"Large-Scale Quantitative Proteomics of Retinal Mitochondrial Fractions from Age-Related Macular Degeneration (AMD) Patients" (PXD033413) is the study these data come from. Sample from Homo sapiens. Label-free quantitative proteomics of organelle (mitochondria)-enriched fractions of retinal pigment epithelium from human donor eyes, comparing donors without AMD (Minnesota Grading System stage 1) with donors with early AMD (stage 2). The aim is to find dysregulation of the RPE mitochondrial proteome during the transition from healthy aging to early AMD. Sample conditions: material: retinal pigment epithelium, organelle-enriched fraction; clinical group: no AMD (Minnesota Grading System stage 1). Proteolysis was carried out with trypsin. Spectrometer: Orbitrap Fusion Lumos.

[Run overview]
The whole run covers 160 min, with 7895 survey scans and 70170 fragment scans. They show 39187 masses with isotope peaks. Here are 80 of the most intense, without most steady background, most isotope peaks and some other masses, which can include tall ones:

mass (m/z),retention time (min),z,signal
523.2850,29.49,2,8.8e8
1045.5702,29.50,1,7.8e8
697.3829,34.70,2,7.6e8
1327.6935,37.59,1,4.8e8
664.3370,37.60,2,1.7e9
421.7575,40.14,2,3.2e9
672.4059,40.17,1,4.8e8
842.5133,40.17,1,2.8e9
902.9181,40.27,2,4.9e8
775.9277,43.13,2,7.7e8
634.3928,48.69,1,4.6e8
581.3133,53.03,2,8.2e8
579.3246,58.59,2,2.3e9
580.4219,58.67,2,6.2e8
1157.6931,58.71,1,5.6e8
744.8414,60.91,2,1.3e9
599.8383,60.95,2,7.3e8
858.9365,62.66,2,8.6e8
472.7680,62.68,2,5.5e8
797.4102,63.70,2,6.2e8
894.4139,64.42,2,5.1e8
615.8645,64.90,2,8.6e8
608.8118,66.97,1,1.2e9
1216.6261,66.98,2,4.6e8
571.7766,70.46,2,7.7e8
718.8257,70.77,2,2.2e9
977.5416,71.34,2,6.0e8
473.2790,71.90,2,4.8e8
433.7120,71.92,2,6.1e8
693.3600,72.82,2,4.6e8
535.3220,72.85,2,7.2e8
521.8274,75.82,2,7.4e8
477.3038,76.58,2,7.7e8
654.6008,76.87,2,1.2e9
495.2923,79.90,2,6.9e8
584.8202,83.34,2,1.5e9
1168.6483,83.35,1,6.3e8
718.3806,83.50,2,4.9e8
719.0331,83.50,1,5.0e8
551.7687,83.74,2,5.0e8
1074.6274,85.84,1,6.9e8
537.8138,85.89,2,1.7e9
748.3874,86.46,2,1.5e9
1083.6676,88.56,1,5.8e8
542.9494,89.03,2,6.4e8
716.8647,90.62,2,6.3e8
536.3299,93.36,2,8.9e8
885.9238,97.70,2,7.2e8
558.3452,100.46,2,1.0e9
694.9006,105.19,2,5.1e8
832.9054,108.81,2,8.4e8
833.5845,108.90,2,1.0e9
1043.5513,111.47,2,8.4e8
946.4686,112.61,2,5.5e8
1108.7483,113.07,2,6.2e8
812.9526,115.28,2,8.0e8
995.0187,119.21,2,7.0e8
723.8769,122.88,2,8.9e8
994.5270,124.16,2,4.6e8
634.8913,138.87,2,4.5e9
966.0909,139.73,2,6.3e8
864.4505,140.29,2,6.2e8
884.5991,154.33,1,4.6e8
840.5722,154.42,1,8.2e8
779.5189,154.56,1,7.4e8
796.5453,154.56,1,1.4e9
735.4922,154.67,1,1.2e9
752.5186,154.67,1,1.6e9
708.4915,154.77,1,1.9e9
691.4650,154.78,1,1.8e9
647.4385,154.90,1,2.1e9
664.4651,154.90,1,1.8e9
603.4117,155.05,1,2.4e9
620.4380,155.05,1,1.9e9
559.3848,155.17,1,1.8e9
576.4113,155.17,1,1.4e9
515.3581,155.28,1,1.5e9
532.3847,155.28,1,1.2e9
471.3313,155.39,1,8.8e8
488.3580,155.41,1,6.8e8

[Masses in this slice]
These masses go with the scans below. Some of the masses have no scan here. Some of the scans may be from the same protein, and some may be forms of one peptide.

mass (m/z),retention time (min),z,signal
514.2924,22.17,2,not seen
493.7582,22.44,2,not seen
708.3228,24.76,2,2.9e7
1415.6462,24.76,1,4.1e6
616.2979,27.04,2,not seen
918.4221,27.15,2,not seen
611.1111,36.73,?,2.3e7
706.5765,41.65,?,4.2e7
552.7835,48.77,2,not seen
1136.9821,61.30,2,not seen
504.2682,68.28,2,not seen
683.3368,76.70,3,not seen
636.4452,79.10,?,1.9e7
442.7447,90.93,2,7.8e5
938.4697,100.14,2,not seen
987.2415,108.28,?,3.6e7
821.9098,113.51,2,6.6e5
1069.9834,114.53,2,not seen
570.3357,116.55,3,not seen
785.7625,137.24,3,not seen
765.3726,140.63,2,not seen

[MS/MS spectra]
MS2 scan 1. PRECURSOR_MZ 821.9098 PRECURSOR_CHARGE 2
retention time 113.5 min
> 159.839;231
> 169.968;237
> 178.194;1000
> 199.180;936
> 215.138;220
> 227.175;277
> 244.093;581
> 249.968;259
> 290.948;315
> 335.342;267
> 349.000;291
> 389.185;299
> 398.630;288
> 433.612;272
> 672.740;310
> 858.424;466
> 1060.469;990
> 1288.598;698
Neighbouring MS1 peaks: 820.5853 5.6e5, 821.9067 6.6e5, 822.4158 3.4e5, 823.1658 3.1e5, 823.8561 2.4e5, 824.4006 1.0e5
Peak assignments: 858.424 = y7, 1060.469 = y9 +SD, 1288.598 = y11 +DL, 227.175 = b2 +II, 199.180 = a2, 244.093 = internal QD
Leading candidate: IIQDLSDSC[+57.0215]FGFLK (90%)

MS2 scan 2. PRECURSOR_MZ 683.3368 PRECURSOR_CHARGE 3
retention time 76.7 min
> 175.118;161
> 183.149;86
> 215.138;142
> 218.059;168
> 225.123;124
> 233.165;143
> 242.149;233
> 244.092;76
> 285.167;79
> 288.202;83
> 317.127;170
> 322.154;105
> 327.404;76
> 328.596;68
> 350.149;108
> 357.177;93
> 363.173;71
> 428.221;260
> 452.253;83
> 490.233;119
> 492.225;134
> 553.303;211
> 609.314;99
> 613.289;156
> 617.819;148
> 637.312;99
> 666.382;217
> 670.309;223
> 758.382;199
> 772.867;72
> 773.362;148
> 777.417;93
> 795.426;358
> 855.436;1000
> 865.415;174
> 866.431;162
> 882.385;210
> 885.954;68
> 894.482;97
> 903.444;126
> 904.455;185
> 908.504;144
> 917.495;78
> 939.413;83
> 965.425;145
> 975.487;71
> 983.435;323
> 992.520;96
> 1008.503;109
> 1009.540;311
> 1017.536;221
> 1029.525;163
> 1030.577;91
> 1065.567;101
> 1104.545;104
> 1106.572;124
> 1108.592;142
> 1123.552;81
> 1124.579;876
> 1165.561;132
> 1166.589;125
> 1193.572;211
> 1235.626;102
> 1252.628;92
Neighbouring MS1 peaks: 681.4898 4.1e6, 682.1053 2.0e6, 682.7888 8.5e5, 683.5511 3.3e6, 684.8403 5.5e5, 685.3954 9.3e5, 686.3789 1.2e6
Peak assignments: 758.382 = y7, 855.436 = y8 +P, 428.221 = y8^2, 1065.567 = y10 +PI, 285.167 = b2 +RQ, 613.289 = b5 +PC[+57.0215]A, 670.309 = b6 +G, 882.385 = b8 +PD, 983.435 = b9 +T, 492.225 = b9^2, 1193.572 = b11 +PI, 965.425 = b9-18, 637.312 = internal PPASHF
Leading candidate: RQPC[+57.0215]AGPDTPIPPASHFSL (90%)

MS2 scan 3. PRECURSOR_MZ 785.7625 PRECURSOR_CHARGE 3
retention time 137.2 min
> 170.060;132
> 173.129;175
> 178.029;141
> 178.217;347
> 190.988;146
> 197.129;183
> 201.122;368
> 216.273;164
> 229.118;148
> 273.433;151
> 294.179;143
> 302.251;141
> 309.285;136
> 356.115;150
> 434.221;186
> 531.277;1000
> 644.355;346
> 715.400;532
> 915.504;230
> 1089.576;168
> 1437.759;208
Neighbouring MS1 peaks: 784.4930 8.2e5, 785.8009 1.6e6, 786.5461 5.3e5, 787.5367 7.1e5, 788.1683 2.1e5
Peak assignments: 434.221 = y4, 531.277 = y5 +P, 644.355 = y6 +L, 715.400 = y7 +A, 915.504 = y9 +SL, 1089.576 = y11 +SS, 201.122 = b2 +TV, 173.129 = a2, 229.118 = internal LD
Leading candidate: TVLGQQILGQLDSSSLALPSEAK (90%)

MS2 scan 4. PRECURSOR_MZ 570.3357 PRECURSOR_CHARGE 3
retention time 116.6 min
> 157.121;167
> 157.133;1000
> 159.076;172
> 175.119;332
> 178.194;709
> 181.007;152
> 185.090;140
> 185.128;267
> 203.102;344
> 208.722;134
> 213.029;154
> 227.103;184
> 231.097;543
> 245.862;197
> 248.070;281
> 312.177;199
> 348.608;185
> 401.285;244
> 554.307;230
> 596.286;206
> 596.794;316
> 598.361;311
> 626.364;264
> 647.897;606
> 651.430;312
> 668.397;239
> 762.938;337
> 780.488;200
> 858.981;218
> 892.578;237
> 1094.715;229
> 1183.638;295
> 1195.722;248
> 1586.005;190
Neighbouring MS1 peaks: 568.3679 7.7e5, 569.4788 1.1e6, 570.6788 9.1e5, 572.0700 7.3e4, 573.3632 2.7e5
Peak assignments: 175.119 = y1 +R, 401.285 = y3 +LI, 651.430 = y5 +HI, 892.578 = y7 +LQ, 1195.722 = y10 +TTT, 598.361 = y10^2, 647.897 = y11^2 +V, 762.938 = y13^2 +TE, 185.128 = b2 +AI, 157.133 = a2
Leading candidate: AITEVTTTLQHILIR (99%)

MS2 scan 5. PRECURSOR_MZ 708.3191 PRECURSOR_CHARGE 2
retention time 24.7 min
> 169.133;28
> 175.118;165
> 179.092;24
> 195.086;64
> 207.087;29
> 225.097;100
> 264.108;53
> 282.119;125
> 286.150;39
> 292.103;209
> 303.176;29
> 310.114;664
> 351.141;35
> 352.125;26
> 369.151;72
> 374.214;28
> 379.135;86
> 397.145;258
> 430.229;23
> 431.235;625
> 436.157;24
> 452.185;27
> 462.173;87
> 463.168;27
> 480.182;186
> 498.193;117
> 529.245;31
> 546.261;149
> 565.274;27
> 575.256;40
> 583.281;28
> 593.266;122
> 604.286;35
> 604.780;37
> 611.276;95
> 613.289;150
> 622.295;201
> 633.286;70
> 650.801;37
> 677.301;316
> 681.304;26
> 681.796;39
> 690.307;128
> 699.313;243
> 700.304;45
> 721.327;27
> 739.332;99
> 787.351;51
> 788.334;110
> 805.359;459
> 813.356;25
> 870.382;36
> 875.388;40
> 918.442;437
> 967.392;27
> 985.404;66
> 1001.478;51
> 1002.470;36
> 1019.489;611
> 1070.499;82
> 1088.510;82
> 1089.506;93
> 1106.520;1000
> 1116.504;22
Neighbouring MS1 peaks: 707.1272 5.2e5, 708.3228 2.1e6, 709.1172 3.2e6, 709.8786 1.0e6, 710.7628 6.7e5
Peak assignments: 175.118 = y1 +R, 303.176 = y2 +Q, 374.214 = y3 +A, 431.235 = y4 +G, 546.261 = y5 +D, 677.301 = y6 +M, 805.359 = y7 +Q, 918.442 = y8 +L, 1019.489 = y9 +T, 1106.520 = y10 +S, 622.295 = y11^2 +H, 650.801 = y12^2 +G, 310.114 = b3 +DGH, 397.145 = b4 +S, 498.193 = b5 +T, 611.276 = b6 +L, 739.332 = b7 +Q, 870.382 = b8 +M, 985.404 = b9 +D, 286.150 = y2-17, 787.351 = y7-18, 788.334 = y7-17, 1001.478 = y9-18, 1002.470 = y9-17, 1088.510 = y10-18, 1089.506 = y10-17, 613.289 = y11-18^2, 292.103 = b3-18, 379.135 = b4-18, 480.182 = b5-18, 593.266 = b6-18, 721.327 = b7-18, 967.392 = b9-18, 282.119 = a3, 369.151 = a4, 583.281 = a6, 699.313 = precursor-18^2, 195.086 = internal GH, 207.087 = internal HS-18, 225.097 = internal HS, 430.229 = internal STLQ
Leading candidate: DGHSTLQMDGAQR (99%)

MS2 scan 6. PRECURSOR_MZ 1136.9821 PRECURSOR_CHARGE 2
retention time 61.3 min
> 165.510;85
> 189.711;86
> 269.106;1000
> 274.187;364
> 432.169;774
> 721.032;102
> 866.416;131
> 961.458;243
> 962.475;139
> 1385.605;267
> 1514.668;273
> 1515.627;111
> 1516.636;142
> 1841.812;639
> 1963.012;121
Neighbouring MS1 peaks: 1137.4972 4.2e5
Peak assignments: 274.187 = y2 +VR, 961.458 = y9, 1385.605 = y12 +YC[+57.0215]T, 1841.812 = y16, 269.106 = b2 +MH, 432.169 = b3 +Y
Leading candidate: MHYPMVEYC[+57.0215]TPTTSGEDVR (90%)

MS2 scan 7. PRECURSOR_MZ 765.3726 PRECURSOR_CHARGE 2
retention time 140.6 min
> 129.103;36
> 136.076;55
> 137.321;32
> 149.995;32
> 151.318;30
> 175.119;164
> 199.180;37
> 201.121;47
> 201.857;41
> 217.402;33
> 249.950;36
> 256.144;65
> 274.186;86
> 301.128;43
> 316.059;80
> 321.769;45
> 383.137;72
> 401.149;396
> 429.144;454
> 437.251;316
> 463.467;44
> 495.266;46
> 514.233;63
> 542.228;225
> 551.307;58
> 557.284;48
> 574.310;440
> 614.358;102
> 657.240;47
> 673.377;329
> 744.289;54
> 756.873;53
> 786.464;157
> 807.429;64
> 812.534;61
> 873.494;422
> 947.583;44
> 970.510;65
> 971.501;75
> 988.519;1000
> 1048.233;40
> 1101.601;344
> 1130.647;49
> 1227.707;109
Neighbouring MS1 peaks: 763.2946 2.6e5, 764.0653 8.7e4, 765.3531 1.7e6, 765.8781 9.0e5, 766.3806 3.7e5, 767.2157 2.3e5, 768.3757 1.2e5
Peak assignments: 175.119 = y1 +R, 274.186 = y2 +V, 437.251 = y3 +Y, 574.310 = y4 +H, 673.377 = y5 +V, 786.464 = y6 +L, 873.494 = y7 +S, 988.519 = y8 +D, 1101.601 = y9 +I, 551.307 = y9^2, 316.059 = b3 +C[+39.9949]DG, 429.144 = b4 +L, 542.228 = b5 +I, 744.289 = b7 +DS, 557.284 = y4-17, 970.510 = y8-18, 971.501 = y8-17, 401.149 = a4, 514.233 = a5, 201.121 = internal SL, 301.128 = internal HY, 136.076 = imm Y
Leading candidate: C[+39.9949]DGLIDSLVHYVR (70%)

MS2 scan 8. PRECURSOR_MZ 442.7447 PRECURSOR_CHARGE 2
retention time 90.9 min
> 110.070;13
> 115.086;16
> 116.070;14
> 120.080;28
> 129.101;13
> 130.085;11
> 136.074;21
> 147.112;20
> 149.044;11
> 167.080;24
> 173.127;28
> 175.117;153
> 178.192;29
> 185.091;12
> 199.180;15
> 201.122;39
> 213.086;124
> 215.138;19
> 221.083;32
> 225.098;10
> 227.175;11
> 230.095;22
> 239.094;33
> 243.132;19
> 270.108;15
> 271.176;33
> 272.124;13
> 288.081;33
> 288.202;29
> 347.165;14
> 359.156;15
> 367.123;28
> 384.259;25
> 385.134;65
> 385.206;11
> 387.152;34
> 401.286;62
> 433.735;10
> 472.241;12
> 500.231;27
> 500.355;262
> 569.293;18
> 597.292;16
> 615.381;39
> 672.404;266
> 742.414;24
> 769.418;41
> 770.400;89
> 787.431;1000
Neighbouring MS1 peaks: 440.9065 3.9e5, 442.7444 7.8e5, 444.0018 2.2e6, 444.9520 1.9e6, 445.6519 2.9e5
Peak assignments: 175.117 = y1 +R, 288.202 = y2 +L, 401.286 = y3 +I, 672.404 = y6 +AAE, 787.431 = y7 +D, 213.086 = b2 +PD, 597.292 = b6, 271.176 = y2-17, 384.259 = y3-17, 769.418 = y7-18, 770.400 = y7-17, 185.091 = a2, 569.293 = a6, 433.735 = precursor-18^2, 199.180 = internal IL-28, 215.138 = internal EI-28, 227.175 = internal IL, 243.132 = internal EI, 272.124 = internal AAE, 385.206 = internal AAEI, 387.152 = internal DAAE
Leading candidate: PDAAEILR (98%)

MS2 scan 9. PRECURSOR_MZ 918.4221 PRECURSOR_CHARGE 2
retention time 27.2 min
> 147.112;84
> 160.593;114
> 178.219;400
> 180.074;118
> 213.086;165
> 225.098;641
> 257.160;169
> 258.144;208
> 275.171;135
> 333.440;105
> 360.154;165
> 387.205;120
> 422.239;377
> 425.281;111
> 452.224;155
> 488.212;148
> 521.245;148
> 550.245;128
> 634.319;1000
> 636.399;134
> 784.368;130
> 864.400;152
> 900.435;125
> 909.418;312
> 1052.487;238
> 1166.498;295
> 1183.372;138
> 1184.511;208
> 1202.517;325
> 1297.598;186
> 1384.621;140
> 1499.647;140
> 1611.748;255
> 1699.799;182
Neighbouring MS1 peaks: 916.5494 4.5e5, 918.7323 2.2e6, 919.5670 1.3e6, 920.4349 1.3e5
Peak assignments: 147.112 = y1 +K, 275.171 = y2 +Q, 422.239 = y3 +F, 634.319 = y5 +PD, 864.400 = y7 +TE, 1052.487 = y9 +ST, 1297.598 = y12 +SSA, 1384.621 = y13 +S, 1611.748 = y15 +LN, 225.098 = b2 +HS, 452.224 = b4 +LN, 1202.517 = b12, 257.160 = y2-18, 258.144 = y2-17, 521.245 = b5-18, 1184.511 = b12-18, 909.418 = precursor-18^2, 213.086 = internal PD, 360.154 = internal PDF, 488.212 = internal PDFQ
Leading candidate: HSLNSSSASTTEPDFQK (99%)

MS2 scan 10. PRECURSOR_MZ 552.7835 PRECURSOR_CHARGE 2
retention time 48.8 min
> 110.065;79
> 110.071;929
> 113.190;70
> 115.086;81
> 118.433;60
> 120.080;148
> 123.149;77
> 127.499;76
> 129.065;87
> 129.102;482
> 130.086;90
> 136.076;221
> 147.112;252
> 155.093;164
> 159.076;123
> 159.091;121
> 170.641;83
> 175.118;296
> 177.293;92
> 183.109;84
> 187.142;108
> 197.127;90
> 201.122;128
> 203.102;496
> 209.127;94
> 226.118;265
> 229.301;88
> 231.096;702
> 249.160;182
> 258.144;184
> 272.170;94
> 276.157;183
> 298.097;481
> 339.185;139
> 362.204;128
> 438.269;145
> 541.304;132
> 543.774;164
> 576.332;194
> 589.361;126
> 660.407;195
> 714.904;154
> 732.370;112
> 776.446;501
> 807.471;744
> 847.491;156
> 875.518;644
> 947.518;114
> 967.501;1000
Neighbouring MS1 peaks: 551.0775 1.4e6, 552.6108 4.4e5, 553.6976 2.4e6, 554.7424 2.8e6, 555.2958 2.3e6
Peak assignments: 175.118 = y1 +R, 589.361 = y5, 660.407 = y6 +A, 807.471 = y7 +F, 967.501 = y8 +C[+57.0215], 298.097 = b2 +HC[+57.0215], 543.774 = precursor-18^2, 110.071 = imm H, 120.080 = imm F
Leading candidate: HC[+57.0215]FASLLTR (99%)

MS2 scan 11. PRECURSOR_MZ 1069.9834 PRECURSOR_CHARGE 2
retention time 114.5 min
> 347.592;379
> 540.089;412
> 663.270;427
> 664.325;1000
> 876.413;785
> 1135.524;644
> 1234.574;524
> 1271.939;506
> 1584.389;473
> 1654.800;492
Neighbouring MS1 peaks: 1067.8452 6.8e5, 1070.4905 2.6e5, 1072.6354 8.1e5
Peak assignments: 664.325 = y6, 876.413 = y8 +PD, 1135.524 = y10 +C[+57.0215]V, 1234.574 = y11 +V, 663.270 = b6
Leading candidate: MSEDLSLEVC[+57.0215]VPDPEFSGK (90%)

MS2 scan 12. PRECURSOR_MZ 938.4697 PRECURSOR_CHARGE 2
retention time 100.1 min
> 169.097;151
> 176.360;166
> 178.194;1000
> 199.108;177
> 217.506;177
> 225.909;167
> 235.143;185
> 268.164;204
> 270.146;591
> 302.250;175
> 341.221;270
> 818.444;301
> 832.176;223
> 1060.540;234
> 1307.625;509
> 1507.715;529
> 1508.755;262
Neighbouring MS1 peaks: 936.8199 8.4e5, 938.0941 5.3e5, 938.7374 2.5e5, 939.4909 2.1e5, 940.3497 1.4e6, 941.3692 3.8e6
Peak assignments: 1060.540 = y9, 1307.625 = y11 +SC[+57.0215], 1507.715 = y13 +SI, 199.108 = b2 +TP, 270.146 = b3 +A, 268.164 = internal PAV
Leading candidate: TPAVSISC[+57.0215]LELSN[+0.9840]NLEK (45%) or TPAVSISC[+57.0215]LELSNN[+0.9840]LEK (40%)
The fragments leave the site open.

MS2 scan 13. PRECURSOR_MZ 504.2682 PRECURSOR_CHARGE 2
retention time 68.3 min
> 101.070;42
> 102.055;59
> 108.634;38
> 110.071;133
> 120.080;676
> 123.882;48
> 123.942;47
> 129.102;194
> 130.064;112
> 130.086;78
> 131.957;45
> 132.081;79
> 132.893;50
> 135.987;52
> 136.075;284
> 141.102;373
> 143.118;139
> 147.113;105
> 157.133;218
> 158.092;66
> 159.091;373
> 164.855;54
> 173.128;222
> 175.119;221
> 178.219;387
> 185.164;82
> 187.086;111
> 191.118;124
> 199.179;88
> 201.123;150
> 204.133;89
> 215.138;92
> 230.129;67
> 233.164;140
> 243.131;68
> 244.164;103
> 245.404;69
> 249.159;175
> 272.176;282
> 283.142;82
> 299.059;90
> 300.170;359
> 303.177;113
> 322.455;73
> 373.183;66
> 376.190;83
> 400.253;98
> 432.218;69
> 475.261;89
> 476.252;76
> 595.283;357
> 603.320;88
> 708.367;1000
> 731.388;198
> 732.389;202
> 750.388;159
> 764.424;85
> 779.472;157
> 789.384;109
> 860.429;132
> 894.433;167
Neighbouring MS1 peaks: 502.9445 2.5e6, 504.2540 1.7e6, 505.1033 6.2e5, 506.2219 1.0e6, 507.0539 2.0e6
Peak assignments: 175.119 = y1 +R, 303.177 = y3 +GA, 432.218 = y4 +E, 595.283 = y5 +Y, 708.367 = y6 +L, 300.170 = b2 +LW, 158.092 = y1-17, 272.176 = a2, 102.055 = imm E, 136.075 = imm Y, 159.091 = imm W
Leading candidate: LWLYEGAR (99%)

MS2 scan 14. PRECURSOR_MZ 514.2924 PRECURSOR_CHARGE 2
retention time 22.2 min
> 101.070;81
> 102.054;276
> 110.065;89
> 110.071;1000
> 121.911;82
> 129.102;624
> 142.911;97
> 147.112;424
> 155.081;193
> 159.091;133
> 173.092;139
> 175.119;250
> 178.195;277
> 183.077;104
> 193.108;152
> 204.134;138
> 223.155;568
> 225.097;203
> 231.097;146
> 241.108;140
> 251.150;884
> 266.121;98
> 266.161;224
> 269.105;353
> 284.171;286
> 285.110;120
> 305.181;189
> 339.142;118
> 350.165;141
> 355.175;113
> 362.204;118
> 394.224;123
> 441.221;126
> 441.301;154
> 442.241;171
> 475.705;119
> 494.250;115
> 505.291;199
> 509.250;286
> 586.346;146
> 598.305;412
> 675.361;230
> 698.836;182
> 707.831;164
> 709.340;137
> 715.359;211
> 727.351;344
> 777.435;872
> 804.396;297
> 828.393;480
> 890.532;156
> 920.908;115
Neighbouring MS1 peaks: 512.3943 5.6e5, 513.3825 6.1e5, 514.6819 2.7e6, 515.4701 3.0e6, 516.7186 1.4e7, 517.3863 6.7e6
Peak assignments: 147.112 = y1 +K, 204.134 = y2 +G, 305.181 = y3 +T, 442.241 = y4 +H, 777.435 = y7 +HVV, 251.150 = b2 +HL, 586.346 = b5 +HVV, 362.204 = b6^2 +H, 129.102 = y1-18, 223.155 = a2, 505.291 = precursor-18^2, 110.071 = imm H
Leading candidate: HLHVVHTGK (99%)

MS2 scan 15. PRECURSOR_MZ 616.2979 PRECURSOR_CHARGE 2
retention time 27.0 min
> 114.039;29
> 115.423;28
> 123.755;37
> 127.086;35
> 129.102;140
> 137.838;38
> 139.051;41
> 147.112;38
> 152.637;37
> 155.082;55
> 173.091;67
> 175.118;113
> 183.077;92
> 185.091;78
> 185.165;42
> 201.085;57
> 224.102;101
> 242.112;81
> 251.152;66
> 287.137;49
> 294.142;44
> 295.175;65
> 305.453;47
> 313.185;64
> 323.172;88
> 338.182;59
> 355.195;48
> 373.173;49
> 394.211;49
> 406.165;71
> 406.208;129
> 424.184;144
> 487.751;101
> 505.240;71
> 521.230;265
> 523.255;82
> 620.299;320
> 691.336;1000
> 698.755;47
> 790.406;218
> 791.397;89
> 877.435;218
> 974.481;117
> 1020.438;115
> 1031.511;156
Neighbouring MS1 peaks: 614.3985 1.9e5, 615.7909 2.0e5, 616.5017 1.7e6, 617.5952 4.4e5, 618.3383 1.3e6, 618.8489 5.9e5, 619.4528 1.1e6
Peak assignments: 175.118 = y1 +R, 406.208 = y4 +SSG, 521.230 = y5 +D, 620.299 = y6 +V, 691.336 = y7 +A, 790.406 = y8 +V, 877.435 = y9 +S, 974.481 = y10 +P, 487.751 = y10^2, 1031.511 = y11 +G, 201.085 = b2 +EA, 183.077 = b2-18, 424.184 = b5-18, 523.255 = b6-18, 173.091 = a2, 127.086 = internal GP-28, 155.082 = internal GP, 185.091 = internal PS, 224.102 = internal GPS-18, 242.112 = internal GPS, 355.195 = internal PSVA, 373.173 = internal AVDS
Leading candidate: EAGPSVAVDSSGR (99%)

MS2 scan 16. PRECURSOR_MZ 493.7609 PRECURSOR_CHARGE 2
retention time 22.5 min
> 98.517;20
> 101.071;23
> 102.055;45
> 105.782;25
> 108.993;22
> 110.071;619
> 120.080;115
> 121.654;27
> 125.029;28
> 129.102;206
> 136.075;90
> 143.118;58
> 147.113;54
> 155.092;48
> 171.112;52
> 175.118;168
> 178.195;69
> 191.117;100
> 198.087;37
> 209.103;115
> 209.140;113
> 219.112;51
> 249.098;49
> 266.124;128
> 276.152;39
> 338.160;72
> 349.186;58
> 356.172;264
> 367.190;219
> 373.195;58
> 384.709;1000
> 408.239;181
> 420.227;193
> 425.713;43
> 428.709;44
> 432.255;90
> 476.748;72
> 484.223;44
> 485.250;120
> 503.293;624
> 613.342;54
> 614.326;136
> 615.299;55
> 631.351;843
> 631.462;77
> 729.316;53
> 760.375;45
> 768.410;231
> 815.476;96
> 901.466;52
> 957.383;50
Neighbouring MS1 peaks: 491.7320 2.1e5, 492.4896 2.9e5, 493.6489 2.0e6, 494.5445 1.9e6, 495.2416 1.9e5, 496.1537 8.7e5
Peak assignments: 175.118 = y1 +R, 631.351 = y6, 768.410 = y7 +H, 384.709 = y7^2, 219.112 = b2 +AF, 356.172 = b3 +H, 613.342 = y6-18, 614.326 = y6-17, 338.160 = b3-18, 191.117 = a2, 485.250 = precursor-17^2, 143.118 = internal AV-28, 171.112 = internal AV, 101.071 = imm Q, 110.071 = imm H, 120.080 = imm F
Leading candidate: AFHSAVAQR (85%)

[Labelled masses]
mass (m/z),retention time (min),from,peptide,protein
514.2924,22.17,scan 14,HLHVVHTGK,SORL1
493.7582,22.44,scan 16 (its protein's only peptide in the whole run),AFHSAVAQR,EXOC3L4 (rests on one peptide)
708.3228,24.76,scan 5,DGHSTLQMDGAQR,KCNJ13
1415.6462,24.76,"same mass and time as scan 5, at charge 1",DGHSTLQMDGAQR,KCNJ13
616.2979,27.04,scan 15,EAGPSVAVDSSGR,PKP2
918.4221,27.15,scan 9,HSLNSSSASTTEPDFQK,LRPPRC
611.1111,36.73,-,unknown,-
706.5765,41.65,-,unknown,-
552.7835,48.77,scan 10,HC[+57.0215]FASLLTR,KCNJ13
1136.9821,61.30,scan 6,MHYPMVEYC[+57.0215]TPTTSGEDVR,DMD
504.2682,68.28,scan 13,LWLYEGAR,CPT1B
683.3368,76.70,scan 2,RQPC[+57.0215]AGPDTPIPPASHFSL,INPP5K
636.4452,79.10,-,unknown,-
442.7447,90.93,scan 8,PDAAEILR,CLIP2
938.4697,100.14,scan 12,TPAVSISC[+57.0215]LELSN[+0.9840]NLEK (site uncertain),SLC30A1
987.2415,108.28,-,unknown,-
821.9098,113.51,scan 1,IIQDLSDSC[+57.0215]FGFLK,COG2
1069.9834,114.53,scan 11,MSEDLSLEVC[+57.0215]VPDPEFSGK,SORL1
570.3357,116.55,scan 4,AITEVTTTLQHILIR,FARP2
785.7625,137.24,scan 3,TVLGQQILGQLDSSSLALPSEAK,PKP2
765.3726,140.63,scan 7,C[+39.9949]DGLIDSLVHYVR (uncertain),"PKP2, if the peptide is right"

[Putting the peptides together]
- Scans 3 and 15: 2 peptides of Plakophilin-2 (PKP2, Q99959). These scans cover residues 15-37 and 303-315 of its 881 residues. Scan 7 may belong here too.
- Scans 5 and 10: 2 peptides of Inward rectifier potassium channel 13 (KCNJ13, O60928). These scans cover residues 24-36 and 297-305 of its 360 residues.
- Scans 11 and 14: 2 peptides of Sortilin-related receptor (SORL1, Q92673). These scans cover residues 690-708 and 1937-1945 of its 2214 residues.